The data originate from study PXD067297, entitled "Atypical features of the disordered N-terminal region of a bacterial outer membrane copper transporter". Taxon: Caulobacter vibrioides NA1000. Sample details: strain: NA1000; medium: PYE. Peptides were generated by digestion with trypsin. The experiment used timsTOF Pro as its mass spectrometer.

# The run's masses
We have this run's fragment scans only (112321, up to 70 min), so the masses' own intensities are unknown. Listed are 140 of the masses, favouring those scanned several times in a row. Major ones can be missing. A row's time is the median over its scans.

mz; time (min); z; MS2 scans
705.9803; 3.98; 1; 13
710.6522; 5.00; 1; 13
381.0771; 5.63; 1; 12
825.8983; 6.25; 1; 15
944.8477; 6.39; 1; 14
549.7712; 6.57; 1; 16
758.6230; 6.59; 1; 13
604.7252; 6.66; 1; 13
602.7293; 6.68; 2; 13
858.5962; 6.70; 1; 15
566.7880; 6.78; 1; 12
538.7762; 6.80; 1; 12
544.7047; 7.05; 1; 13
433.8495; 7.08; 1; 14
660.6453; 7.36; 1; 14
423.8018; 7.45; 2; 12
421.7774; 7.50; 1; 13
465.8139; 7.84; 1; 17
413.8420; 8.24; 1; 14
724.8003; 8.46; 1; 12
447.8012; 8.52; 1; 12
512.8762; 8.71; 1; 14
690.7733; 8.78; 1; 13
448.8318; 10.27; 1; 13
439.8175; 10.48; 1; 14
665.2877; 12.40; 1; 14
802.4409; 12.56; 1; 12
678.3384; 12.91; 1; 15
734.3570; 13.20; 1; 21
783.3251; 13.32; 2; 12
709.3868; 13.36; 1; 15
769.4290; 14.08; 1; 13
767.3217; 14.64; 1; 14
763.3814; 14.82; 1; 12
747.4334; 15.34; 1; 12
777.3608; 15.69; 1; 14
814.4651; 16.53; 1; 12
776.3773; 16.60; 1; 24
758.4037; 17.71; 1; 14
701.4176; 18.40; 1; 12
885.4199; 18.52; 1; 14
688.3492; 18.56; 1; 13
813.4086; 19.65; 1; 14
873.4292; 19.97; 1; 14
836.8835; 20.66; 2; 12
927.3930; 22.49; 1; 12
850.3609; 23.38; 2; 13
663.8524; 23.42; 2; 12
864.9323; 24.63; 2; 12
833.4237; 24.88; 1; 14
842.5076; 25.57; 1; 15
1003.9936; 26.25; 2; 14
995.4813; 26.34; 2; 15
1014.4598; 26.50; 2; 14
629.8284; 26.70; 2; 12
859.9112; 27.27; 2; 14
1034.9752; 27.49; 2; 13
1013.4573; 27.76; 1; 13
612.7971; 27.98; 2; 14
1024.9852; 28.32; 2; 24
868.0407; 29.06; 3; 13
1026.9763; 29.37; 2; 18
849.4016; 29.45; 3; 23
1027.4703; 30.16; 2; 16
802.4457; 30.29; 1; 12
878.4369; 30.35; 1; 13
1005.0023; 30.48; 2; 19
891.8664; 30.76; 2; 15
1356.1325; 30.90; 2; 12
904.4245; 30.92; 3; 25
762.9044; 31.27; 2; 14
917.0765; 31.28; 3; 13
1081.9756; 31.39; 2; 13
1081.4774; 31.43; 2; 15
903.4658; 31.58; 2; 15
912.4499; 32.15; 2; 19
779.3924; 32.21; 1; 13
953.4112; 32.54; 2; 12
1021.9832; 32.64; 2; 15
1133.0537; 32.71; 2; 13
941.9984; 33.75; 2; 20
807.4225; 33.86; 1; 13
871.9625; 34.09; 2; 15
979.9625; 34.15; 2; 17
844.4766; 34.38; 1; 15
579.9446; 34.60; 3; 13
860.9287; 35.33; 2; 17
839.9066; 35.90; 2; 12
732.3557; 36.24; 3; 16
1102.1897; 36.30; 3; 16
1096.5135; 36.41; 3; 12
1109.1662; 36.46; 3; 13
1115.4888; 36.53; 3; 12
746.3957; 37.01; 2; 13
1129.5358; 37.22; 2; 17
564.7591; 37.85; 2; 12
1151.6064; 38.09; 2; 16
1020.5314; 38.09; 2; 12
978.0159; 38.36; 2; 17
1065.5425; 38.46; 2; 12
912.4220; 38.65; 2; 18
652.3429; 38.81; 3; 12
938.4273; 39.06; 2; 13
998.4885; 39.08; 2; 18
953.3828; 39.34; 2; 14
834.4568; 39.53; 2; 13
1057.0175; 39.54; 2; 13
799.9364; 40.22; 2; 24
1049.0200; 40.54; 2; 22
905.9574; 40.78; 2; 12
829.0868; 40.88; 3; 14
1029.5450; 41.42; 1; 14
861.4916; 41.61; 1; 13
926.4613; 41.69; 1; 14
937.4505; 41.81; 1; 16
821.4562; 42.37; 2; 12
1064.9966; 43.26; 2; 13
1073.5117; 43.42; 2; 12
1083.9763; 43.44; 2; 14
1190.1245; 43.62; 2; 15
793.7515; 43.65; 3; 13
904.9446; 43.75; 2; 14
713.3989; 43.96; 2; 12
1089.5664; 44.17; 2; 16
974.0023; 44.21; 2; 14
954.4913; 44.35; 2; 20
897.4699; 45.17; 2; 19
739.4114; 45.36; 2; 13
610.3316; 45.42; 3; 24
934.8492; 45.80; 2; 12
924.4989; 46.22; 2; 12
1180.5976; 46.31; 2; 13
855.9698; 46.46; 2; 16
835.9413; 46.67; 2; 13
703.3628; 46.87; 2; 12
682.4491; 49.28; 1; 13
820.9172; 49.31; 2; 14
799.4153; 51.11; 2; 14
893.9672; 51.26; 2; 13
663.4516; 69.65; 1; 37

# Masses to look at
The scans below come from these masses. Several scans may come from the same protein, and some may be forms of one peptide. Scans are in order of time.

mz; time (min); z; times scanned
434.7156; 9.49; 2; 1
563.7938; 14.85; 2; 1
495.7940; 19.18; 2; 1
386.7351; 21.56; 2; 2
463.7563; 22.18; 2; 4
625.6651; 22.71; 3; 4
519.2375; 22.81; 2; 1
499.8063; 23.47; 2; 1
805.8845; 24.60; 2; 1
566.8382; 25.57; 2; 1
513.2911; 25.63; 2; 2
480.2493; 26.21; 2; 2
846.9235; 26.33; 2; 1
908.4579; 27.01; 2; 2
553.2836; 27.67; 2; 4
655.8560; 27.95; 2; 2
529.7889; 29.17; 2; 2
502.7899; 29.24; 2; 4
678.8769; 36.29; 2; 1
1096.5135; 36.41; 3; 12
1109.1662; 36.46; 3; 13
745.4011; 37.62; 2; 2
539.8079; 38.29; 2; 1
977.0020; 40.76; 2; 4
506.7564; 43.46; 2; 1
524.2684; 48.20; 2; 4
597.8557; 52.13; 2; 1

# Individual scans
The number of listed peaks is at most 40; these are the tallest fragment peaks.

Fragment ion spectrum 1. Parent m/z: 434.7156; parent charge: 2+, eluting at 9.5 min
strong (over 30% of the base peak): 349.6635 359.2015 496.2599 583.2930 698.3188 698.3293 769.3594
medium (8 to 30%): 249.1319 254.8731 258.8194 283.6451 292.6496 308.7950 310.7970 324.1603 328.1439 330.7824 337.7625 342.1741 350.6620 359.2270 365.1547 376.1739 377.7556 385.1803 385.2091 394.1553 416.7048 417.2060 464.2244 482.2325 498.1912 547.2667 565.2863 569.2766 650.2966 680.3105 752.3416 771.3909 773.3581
Peaks accounted for:
769.3594,y7
698.3188,y6
583.2930,y5
359.2015,y3
496.2599,y4
349.6635,y6^2
680.3105,y6-H2O
385.1803,y7^2
376.1739,y7-H2O^2
342.1741,y3-NH3
565.2863,y5-H2O
Proposed sequence: VADSHSPR - 0.99

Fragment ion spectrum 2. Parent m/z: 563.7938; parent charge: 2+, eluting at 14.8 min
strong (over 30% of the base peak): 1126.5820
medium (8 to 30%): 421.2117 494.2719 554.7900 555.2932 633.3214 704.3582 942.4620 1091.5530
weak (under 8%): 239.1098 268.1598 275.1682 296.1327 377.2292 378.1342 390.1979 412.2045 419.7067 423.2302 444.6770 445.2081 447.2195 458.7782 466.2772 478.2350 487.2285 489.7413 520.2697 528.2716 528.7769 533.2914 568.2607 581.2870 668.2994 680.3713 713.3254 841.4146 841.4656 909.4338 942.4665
Peaks accounted for:
1126.5820,precursor
942.4620,y10
704.3582,y8
633.3214,y7
421.2117,y9^2
555.2932,precursor-H2O^2 M+1
554.7900,precursor-H2O^2
494.2719,b5
841.4146,y9
423.2302,b4
909.4338,b10
528.2716,y11^2
390.1979,y4
275.1682,y3
680.3713,b7
447.2195,y5
466.2772,a5
412.2045,y9-H2O^2
296.1327,internal HAS
Proposed sequence: ALTHASVGDGAK - 0.99

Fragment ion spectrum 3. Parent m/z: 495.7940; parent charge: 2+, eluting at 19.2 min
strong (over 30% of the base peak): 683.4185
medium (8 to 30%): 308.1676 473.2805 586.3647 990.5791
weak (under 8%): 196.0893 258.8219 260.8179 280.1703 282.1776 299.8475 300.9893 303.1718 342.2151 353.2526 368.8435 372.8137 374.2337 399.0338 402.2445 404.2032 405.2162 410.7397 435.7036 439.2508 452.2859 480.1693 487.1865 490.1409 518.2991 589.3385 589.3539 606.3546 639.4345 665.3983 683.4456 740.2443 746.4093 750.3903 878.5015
Peaks accounted for:
683.4185,y7
308.1676,b3
473.2805,y5
586.3647,y6
990.5791,precursor
410.7397,y8^2
439.2508,y9^2
518.2991,b5
282.1776,internal PIA
402.2445,y4
342.2151,y7^2
589.3385,b6
405.2162,b4
452.2859,internal PIAVA
280.1703,a3
303.1718,y3
Proposed sequence: IGHPIAVAGR - 0.99

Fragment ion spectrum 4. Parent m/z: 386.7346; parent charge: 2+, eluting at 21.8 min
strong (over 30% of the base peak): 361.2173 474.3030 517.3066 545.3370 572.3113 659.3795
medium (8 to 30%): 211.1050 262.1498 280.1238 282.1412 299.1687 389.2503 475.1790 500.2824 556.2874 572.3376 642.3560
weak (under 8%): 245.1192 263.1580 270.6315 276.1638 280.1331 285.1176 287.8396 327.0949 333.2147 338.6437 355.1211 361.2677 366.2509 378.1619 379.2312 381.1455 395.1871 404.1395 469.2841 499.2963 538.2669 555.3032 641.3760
Peaks accounted for:
545.3370,y5
659.3795,y6
361.2173,y3
474.3030,y4
642.3560,y6-NH3
262.1498,y2
299.1687,b3
282.1412,b3-NH3
211.1050,b2-NH3
Proposed sequence: LNALVSR - 0.90; else LNAIVSR - 0.10

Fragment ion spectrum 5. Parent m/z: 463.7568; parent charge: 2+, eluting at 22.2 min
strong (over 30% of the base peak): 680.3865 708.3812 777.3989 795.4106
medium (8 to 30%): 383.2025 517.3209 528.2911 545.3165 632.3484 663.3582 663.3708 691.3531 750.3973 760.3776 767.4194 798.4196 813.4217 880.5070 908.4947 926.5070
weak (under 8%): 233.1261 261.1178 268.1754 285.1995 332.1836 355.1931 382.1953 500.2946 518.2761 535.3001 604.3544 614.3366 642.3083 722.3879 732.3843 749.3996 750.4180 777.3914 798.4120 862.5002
Peaks accounted for:
680.3865,a5
795.4106,b6
708.3812,b5
777.3989,b6-H2O
926.5070,precursor
517.3209,a4
545.3165,b4
767.4194,a6
691.3531,b5-NH3
528.2911,b4-NH3
285.1995,b2
642.3083,y5
382.1953,y3
798.4120,y6
268.1754,b2-NH3
Proposed sequence: KRPYYSI - 0.98

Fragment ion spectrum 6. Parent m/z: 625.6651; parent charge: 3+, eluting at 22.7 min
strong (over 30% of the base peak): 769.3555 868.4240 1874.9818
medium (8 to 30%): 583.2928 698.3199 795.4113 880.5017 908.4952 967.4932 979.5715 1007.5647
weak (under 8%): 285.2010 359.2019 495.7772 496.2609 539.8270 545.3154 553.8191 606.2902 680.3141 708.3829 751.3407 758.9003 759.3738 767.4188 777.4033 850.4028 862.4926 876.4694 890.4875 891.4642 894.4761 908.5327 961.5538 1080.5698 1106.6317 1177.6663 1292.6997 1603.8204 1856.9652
Relative to scan 5, this peptide measures about 948.47 Da heavier. The peaks in common include that scan's b2, b4, b5 and b6.
Peaks accounted for:
1874.9818,precursor
868.4240,y8
769.3555,y7
1007.5647,b8
908.4952,b7
698.3199,y6
880.5017,a7
967.4932,y9
583.2928,y5
795.4113,b6
979.5715,a8
359.2019,y3
553.8191,b9^2
777.4033,b6-H2O
496.2609,y4
890.4875,b7-H2O
708.3829,b5
1177.6663,b10
1603.8204,b14
767.4188,a6
1292.6997,b11
545.3154,b4
1106.6317,b9
495.7772,b8-NH3^2
751.3407,y7-H2O
680.3141,y6-H2O
1080.5698,y10
891.4642,b7-NH3
758.9003,b13^2
285.2010,b2
Proposed sequence: KRPYYSIVVADSHSPR - 0.99

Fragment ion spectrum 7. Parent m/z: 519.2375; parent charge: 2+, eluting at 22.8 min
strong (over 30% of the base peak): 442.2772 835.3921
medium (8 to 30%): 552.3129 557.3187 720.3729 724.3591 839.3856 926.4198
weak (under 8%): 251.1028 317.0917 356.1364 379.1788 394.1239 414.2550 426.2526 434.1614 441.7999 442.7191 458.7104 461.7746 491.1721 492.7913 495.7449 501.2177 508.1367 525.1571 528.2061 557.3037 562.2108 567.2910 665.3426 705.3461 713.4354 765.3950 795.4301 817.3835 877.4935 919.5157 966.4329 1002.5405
Peaks accounted for:
835.3921,y7
442.2772,y4
720.3729,y6
817.3835,y7-H2O
557.3037,y5
966.4329,y8
394.1239,internal DYD
Proposed sequence: AMDYDPAVR - 0.99

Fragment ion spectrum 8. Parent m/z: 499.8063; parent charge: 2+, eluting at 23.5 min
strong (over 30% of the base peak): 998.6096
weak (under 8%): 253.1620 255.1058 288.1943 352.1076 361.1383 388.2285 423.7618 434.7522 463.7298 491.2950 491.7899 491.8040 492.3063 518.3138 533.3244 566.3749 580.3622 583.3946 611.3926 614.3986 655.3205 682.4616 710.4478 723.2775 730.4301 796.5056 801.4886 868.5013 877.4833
Peaks accounted for:
998.6096,precursor
583.3946,a5
611.3926,b5
868.5013,y7-NH3
682.4616,a6
710.4478,b6
614.3986,y5
388.2285,y3
253.1620,b2-NH3
491.2950,precursor-NH3^2
434.7522,y7-NH3^2
Proposed sequence: LRDLIVNR - 0.60

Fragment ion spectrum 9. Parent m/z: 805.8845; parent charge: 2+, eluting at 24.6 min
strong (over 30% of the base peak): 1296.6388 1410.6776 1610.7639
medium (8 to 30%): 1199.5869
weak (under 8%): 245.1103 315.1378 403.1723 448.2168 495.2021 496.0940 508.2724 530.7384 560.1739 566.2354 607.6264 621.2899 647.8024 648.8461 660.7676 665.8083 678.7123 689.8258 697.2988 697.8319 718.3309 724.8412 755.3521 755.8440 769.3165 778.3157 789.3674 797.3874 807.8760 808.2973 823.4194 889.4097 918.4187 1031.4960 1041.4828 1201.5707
Peaks accounted for:
1296.6388,y12
1410.6776,y13
1610.7639,precursor
1199.5869,y11
918.4187,y8
718.3309,y6
789.3674,y7
1031.4960,y9
508.2724,internal PPALQ(deam)
621.2899,y5
Proposed sequence: EANPPALQ(deam)APTETDR - 0.99

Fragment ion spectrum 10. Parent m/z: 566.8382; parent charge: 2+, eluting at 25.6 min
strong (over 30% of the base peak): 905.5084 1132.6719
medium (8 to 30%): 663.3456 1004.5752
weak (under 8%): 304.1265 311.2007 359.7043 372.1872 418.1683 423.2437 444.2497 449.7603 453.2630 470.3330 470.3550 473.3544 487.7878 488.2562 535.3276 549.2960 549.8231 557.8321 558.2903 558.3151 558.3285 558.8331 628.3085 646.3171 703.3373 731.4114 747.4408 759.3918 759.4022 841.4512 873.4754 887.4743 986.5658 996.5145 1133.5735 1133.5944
Peaks accounted for:
1132.6719,precursor
905.5084,y8
1004.5752,y9
663.3456,b6
646.3171,b6-NH3
986.5658,b9
747.4408,y6
558.8331,precursor-NH3^2 M+1
558.3285,precursor-NH3^2
470.3330,y4
557.8321,precursor-H2O^2
444.2497,y8-H2O^2
873.4754,b8
372.1872,b7-NH3^2
Proposed sequence: KVGTYNPLLK - 0.99

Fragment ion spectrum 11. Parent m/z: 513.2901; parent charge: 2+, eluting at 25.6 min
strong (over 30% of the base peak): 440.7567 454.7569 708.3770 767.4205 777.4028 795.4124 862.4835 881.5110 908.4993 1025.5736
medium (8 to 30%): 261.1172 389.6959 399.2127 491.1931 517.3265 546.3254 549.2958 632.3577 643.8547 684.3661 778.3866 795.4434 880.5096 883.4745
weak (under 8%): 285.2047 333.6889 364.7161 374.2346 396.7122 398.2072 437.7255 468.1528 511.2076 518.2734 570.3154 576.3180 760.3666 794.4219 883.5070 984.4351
Against scan 5, this peptide measures about 99.07 Da heavier. The peaks in common include that scan's b2, b5 and b6.
Peaks accounted for:
795.4124,b6
454.7569,b7^2
777.4028,b6-H2O
1025.5736,precursor
908.4993,b7
767.4205,a6
708.3770,b5
778.3866,b6-NH3
389.6959,b6-NH3^2
398.2072,b6^2
285.2047,b2
Proposed sequence: KRPYYSIV - 0.90

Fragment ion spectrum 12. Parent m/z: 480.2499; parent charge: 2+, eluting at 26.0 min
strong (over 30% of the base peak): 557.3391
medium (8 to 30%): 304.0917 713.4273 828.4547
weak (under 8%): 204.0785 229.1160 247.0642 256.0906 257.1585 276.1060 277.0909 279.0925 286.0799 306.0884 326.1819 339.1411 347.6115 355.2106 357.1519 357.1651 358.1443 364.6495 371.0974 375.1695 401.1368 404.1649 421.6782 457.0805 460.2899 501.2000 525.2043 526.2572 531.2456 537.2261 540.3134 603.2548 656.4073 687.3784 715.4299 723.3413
Peaks accounted for:
557.3391,y5
304.0917,b3
713.4273,y7
828.4547,y8
540.3134,y5-NH3
656.4073,y6
460.2899,y4
257.1585,y2-NH3
Proposed sequence: MDGVPVSVR - 0.99

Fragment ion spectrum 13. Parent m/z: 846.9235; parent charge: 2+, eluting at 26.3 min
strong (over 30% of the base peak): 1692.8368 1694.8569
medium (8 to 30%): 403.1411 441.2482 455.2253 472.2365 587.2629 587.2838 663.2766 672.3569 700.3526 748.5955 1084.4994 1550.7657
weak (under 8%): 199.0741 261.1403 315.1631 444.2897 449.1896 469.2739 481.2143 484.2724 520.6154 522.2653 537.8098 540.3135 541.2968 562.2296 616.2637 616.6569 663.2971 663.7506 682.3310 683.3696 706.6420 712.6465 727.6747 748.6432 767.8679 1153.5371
Peaks accounted for:
1692.8368,precursor
1550.7657,y14
700.3526,b14-H2O^2
441.2482,b5
1153.5371,y10
540.3135,b6
Proposed sequence: AAQGLVAWTHGNNPEK - 0.40

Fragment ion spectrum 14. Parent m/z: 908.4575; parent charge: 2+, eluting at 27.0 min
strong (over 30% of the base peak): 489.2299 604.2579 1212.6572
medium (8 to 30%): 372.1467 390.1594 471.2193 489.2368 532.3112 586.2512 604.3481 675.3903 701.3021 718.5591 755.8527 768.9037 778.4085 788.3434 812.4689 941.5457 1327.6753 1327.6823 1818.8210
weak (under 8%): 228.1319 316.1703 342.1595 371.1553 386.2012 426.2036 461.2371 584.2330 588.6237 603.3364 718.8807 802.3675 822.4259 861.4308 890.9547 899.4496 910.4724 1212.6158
Peaks accounted for:
604.2579,b6
1212.6572,y14
489.2299,b5
390.1594,b4
1327.6823,y15
532.3112,y6
701.3021,b7
372.1467,b4-H2O
586.2512,b6-H2O
788.3434,b8
471.2193,b5-H2O
941.5457,y11
768.9037,y17-H2O^2
228.1319,internal QV
461.2371,a5
899.4496,precursor-H2O^2
603.3364,y7
Proposed sequence: SSSQVDPSSPVAAAATAAAK - 0.90

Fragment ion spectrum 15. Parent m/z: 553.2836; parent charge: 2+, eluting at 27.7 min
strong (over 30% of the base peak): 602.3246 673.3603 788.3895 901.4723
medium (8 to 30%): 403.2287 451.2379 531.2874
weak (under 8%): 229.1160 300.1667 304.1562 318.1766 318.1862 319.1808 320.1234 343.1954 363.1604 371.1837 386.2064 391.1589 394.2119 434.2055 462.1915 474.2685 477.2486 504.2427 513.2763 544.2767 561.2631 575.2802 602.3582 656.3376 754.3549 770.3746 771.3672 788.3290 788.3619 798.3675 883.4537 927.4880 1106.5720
Peaks accounted for:
788.3895,y7
673.3603,y6
602.3246,y5
901.4723,y8
531.2874,y4
403.2287,y3
451.2379,y8^2
771.3672,y7-NH3
504.2427,b5
300.1667,b3-H2O
883.4537,y8-H2O
656.3376,y6-NH3
304.1562,y2
575.2802,b6
544.2767,precursor-H2O^2
386.2064,y3-NH3
513.2763,y4-H2O
318.1766,b3
229.1160,internal ID
770.3746,y7-H2O
Proposed sequence: GFIDAAQVER - 0.99

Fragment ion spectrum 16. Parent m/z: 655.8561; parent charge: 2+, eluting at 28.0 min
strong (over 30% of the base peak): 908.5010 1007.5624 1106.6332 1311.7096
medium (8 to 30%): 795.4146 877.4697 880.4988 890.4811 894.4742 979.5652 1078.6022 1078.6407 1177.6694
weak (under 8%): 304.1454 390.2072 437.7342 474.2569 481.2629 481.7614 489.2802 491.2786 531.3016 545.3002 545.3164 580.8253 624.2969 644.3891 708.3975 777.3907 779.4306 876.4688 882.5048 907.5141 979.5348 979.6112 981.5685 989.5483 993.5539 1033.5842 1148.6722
Against scan 6, the neutral mass is about 564.28 Da lighter. Shared peaks include scan 6's b4, b6, b7, b8, b9 and b10. Moved by the same mass: that scan's y8 to 304.1454 (y3 here).
Peaks accounted for:
1007.5624,b8
1106.6332,b9
908.5010,b7
1177.6694,b10
1078.6407,a9
890.4811,b7-H2O
795.4146,b6
979.5652,a8
880.4988,a7
545.3164,b4
989.5483,b8-H2O
545.3002,b9-NH3^2
777.3907,b6-H2O
304.1454,y3
624.2969,internal PYYSI
580.8253,b10-NH3^2
Proposed sequence: KRPYYSIVVAD - 0.99

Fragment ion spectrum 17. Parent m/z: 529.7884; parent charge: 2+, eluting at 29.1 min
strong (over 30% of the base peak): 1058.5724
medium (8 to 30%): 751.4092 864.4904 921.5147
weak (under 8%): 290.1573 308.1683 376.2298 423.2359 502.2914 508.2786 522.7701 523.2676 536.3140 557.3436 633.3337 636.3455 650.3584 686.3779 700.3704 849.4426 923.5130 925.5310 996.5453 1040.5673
Peaks accounted for:
1058.5724,precursor
921.5147,y8
751.4092,y6
864.4904,y7
308.1683,b3
523.2676,b5
650.3584,y5
636.3455,b6
290.1573,b3-H2O
536.3140,y4
633.3337,y5-NH3
423.2359,y3
Proposed sequence: HGITNLFTR - 0.99

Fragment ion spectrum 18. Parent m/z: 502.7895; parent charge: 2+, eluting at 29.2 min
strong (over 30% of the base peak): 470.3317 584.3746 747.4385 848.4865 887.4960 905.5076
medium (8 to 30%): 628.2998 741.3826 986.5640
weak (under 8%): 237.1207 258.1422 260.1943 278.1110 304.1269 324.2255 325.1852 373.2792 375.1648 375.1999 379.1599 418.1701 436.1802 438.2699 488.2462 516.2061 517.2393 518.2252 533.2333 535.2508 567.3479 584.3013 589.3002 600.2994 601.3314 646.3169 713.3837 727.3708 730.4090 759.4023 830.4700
Against scan 10, this peptide measures about 128.10 Da lighter. Shared peaks include scan 10's y4, y6 and y8. Shifted by that mass: scan 10's b6 to 535.2508 (b5 here).
Peaks accounted for:
905.5076,y8
470.3317,y4
887.4960,y8-H2O
747.4385,y6
584.3746,y5
848.4865,y7
260.1943,y2
830.4700,y7-H2O
325.1852,internal NPL
517.2393,b5-H2O
727.3708,b7-H2O
324.2255,internal PLL
488.2462,internal YNPL
278.1110,internal YN
567.3479,y5-NH3
438.2699,internal NPLL
518.2252,b5-NH3
373.2792,y3
535.2508,b5
379.1599,internal TYN
730.4090,y6-NH3
258.1422,b3
375.1648,internal YNP
436.1802,internal GTYN
Proposed sequence: VGTYNPLLK - 0.99

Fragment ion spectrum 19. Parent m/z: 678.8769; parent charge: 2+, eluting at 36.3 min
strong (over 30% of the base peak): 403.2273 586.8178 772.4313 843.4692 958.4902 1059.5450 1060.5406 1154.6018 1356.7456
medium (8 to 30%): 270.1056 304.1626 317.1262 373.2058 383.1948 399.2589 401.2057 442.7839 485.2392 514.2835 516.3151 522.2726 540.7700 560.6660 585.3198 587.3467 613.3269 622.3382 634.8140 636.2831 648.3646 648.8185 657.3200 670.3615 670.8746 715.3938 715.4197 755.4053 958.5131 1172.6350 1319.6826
Peaks accounted for:
772.4313,y7
958.4902,y9
843.4692,y8
586.8178,y11^2
1356.7456,precursor
1060.5406,y10 M+1
1154.6018,y11-H2O
1059.5450,y10
403.2273,y3
587.3467,y5
304.1626,y2
401.2057,internal ALTD
715.4197,y6
399.2589,b4
755.4053,y7-NH3
514.2835,b5
516.3151,y4
622.3382,y12^2
670.3615,precursor-NH3^2
1172.6350,y11
585.3198,b6
613.3269,y12-H2O^2
Proposed sequence: LALTDAGQALVER - 0.99

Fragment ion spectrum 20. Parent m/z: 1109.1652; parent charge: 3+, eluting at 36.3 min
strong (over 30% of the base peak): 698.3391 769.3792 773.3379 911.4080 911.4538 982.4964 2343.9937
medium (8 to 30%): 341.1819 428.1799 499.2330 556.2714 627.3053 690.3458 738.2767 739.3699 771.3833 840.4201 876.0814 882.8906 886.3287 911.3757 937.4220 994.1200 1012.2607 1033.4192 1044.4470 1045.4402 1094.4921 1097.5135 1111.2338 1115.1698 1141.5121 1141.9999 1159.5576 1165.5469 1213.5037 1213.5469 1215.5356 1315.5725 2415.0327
Peaks accounted for:
982.4964,b13
2343.9937,y24
911.4538,b12
769.3792,b10
773.3379,y8
698.3391,b9
2415.0327,y25
627.3053,b8
556.2714,b7
1044.4470,y11
840.4201,b11
Proposed sequence: AAAAEAAAAAAAAPAVEEAPAEEAPAAEAPAEEAAEG plus a potassium ion in place of a proton (+37.956 Da), site not determined - 0.40

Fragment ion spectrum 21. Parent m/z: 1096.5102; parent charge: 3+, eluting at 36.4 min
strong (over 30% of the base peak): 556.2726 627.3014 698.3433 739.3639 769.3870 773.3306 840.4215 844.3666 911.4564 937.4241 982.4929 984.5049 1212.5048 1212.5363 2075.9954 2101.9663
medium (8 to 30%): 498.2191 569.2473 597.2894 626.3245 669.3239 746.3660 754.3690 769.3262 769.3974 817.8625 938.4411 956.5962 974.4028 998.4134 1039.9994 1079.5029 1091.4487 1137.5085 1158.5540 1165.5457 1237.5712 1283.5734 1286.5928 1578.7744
Peaks accounted for:
982.4929,b13
911.4564,b12
840.4215,b11
1212.5363,y13
698.3433,b9
2075.9954,b24
844.3666,y9
773.3306,y8
556.2726,b7
769.3870,b10
1578.7744,b19
1283.5734,y14
498.2191,internal PAEEA
597.2894,internal PAVEEA
Proposed sequence: AAAAEAAAAAAAAPAVEEAPAEEAPAAEAPAEEAAEG - 0.90

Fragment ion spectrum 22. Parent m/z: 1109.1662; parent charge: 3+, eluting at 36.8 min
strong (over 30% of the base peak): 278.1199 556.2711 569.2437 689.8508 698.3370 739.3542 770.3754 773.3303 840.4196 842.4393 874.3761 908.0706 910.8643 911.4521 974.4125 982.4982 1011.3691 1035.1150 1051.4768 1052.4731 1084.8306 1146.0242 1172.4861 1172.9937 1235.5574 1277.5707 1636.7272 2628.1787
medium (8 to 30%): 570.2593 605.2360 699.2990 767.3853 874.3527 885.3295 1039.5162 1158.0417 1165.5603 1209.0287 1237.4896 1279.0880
Peaks accounted for:
911.4521,b12
982.4982,b13
698.3370,b9
556.2711,b7
773.3303,y8
2628.1787,y28
840.4196,b11
1011.3691,y10
605.2360,y6
Proposed sequence: AAAAEAAAAAAAAPAVEEAPAEEAPAAEAPAEEAAEG with a potassium ion in place of a proton (+37.956 Da); the site is not settled - 0.40

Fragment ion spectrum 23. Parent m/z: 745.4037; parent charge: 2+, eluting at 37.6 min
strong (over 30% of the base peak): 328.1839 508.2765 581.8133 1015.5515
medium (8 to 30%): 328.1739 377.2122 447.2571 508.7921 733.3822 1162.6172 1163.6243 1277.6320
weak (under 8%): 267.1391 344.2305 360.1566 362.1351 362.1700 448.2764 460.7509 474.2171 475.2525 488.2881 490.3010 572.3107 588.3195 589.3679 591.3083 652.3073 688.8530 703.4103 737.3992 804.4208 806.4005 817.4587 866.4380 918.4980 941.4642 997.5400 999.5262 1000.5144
Peaks accounted for:
1015.5515,y9
581.8133,y10^2
328.1839,b3
508.2765,y9^2
1277.6320,y11
447.2571,a4
377.2122,y3
1162.6172,y10
475.2525,b4
918.4980,y8
572.3107,b5
703.4103,y6
817.4587,y7
360.1566,internal DFP
688.8530,y12^2
1000.5144,b9
490.3010,y4
997.5400,y9-H2O
362.1700,internal VDF
589.3679,y5
Proposed sequence: LVDFPTNNVITTR - 0.99

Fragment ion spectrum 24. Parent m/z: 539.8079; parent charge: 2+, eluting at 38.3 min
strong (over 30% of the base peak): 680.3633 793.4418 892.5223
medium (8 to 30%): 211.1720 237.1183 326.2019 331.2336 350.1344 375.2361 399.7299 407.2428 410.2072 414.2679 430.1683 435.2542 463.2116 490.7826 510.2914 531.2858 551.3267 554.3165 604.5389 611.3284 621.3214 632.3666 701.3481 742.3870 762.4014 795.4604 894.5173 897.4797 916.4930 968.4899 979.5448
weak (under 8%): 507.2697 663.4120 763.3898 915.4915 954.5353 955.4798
Peaks accounted for:
793.4418,y7
680.3633,y6
892.5223,y8
979.5448,y9
331.2336,y3
350.1344,internal ADY
Proposed sequence: VSVLADYLAK - 0.99

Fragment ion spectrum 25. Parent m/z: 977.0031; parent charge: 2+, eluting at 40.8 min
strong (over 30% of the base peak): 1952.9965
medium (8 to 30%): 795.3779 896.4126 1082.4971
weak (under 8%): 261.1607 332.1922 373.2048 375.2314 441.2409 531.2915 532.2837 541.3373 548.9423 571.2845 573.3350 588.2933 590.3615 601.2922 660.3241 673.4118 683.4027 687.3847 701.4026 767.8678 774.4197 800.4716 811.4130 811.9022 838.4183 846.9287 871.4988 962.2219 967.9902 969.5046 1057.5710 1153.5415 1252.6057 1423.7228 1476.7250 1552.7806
Peaks accounted for:
1952.9965,precursor
1082.4971,y9
795.3779,y7
896.4126,y8
1153.5415,y10
967.9902,precursor-H2O^2
1252.6057,y11
332.1922,b3
846.9287,y16^2
811.4130,y15^2
871.4988,b9
373.2048,y3
701.4026,b7
531.2915,b5
800.4716,b8
601.2922,y5
571.2845,b6-NH3
1057.5710,b10
261.1607,b2
838.4183,y16-NH3^2
Proposed sequence: FLAAQGLVAWTHGNNPEK - 0.99

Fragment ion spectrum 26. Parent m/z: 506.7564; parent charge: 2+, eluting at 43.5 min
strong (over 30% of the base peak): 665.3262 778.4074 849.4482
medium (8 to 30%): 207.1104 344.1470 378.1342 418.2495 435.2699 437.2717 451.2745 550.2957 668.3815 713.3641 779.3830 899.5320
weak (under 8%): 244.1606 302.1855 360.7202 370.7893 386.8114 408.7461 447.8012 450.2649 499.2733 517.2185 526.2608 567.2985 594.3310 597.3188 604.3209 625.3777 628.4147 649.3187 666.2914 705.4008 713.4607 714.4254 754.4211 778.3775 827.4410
Peaks accounted for:
778.4074,y6
665.3262,y5
849.4482,y7
550.2957,y4
207.1104,a2
344.1470,internal LDD
435.2699,y3
418.2495,y3-NH3
Proposed sequence: YALDDFLR - 0.99

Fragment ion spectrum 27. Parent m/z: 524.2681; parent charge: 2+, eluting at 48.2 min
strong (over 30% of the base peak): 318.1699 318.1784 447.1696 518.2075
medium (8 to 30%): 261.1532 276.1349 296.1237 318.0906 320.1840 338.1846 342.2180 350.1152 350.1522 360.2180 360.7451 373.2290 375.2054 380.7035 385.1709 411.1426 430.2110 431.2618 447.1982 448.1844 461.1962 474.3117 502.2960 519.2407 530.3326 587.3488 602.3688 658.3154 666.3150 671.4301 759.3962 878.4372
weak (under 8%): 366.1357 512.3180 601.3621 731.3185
Peaks accounted for:
447.1696,y4
518.2075,y5
318.1784,b3
530.3326,b5
431.2618,b4
385.1709,internal APSE
350.1152,y3
512.3180,b5-H2O
601.3621,b6
Proposed sequence: GLFLVAPSED - 0.99

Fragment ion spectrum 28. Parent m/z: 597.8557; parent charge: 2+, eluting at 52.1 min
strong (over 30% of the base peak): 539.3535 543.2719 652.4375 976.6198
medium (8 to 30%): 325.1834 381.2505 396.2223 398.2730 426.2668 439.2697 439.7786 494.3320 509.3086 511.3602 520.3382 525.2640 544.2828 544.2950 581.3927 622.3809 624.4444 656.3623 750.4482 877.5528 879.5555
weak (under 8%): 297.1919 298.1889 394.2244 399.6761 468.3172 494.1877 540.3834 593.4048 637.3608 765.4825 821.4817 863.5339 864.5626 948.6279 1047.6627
Peaks accounted for:
539.3535,b6
543.2719,y6
652.4375,b7
976.6198,b11
511.3602,a6
877.5528,b10
396.2223,internal PAGVA
525.2640,y6-H2O
656.3623,y7
624.4444,a7
426.2668,b5
398.2730,a5
1047.6627,b12
948.6279,a11
Proposed sequence: LLAGALLPAGVAE - 0.99

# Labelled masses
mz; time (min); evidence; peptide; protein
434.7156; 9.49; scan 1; VADSHSPR; rpsP
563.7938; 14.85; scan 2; ALTHASVGDGAK; rnc
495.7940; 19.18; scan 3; IGHPIAVAGR; Uncharacterized protein (A0A0H3CAN2)
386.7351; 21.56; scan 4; LNALVSR; rnc
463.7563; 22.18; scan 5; KRPYYSI; rpsP
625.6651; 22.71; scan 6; KRPYYSIVVADSHSPR; rpsP
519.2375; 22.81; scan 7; AMDYDPAVR; AtzE family amidohydrolase (A0A0H3CAH9)
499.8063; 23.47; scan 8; LRDLIVNR (uncertain); Uncharacterized protein (A0A0H3CAN2), if the peptide is right
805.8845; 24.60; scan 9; EANPPALQ(deam)APTETDR; Lipoprotein (A0A0H3C6J5)
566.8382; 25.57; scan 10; KVGTYNPLLK; rpsP
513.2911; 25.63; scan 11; KRPYYSIV; rpsP
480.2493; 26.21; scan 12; MDGVPVSVR; AtzE family amidohydrolase (A0A0H3CAH9)
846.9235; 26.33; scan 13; AAQGLVAWTHGNNPEK (only a guess); rpsP, if the peptide is right
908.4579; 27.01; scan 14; SSSQVDPSSPVAAAATAAAK; Lipoprotein (A0A0H3C6J5)
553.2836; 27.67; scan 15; GFIDAAQVER; Glucose-1-phosphate thymidylyltransferase (A0A0H3C7C7)
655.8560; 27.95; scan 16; KRPYYSIVVAD; rpsP
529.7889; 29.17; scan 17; HGITNLFTR; Glucose-1-phosphate thymidylyltransferase (A0A0H3C7C7)
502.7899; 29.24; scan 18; VGTYNPLLK; rpsP
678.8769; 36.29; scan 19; LALTDAGQALVER; LysR-family transcriptional regulator (A0A0H3C8B0)
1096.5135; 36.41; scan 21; AAAAEAAAAAAAAPAVEEAPAEEAPAAEAPAEEAAEG; rpsP
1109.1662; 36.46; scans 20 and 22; AAAAEAAAAAAAAPAVEEAPAEEAPAAEAPAEEAAEG + a potassium ion in place of a proton (+37.956 Da) (site open) (only a guess); rpsP, if the peptide is right
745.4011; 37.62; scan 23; LVDFPTNNVITTR; Uncharacterized protein (A0A0H3CAN2)
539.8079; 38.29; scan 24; VSVLADYLAK; LysR-family transcriptional regulator (A0A0H3C8B0)
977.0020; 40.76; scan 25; FLAAQGLVAWTHGNNPEK; rpsP
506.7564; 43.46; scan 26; YALDDFLR; PAS-containing EAL phosphodiesterase (A0A0H3C782)
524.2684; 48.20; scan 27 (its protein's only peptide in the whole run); GLFLVAPSED; PaaI-family thioesterase (A0A0H3CFV5) (rests on one peptide)
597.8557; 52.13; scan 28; LLAGALLPAGVAE; AtzE family amidohydrolase (A0A0H3CAH9)

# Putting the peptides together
- Scans 1, 5, 6, 10, 11, 16, 18, 21 and 25: 9 peptides of Small ribosomal subunit protein bS16 (rpsP, B8GVS9). These scans cover residues 13-28, 35-44, 75-92 and 129-165 of its 165 residues. Scans 13, 20 and 22 may belong here too.
- Scans 2 and 4: 2 peptides of Ribonuclease 3 (rnc, B8H627). These scans cover residues 28-39 and 79-85 of its 231 residues.
- Scans 3 and 23: 2 peptides of Uncharacterized protein (CCNA_03063, A0A0H3CAN2). These scans cover residues 101-110 and 236-248 of its 365 residues. Scan 8 may belong here too.
- Scans 7, 12 and 28: 3 peptides of AtzE family amidohydrolase (CCNA_02696, A0A0H3CAH9). These scans cover residues 325-333, 336-348 and 390-398 of its 464 residues.
- Scans 9 and 14: 2 peptides of Lipoprotein (CCNA_01445, A0A0H3C6J5). These scans cover residues 29-48 and 110-124 of its 146 residues.
- Scans 15 and 17: 2 peptides of Glucose-1-phosphate thymidylyltransferase (CCNA_01199, A0A0H3C7C7). These scans cover residues 114-122 and 259-268 of its 289 residues.
- Scans 19 and 24: 2 peptides of LysR-family transcriptional regulator (CCNA_01541, A0A0H3C8B0). These scans cover residues 59-71 and 285-294 of its 298 residues.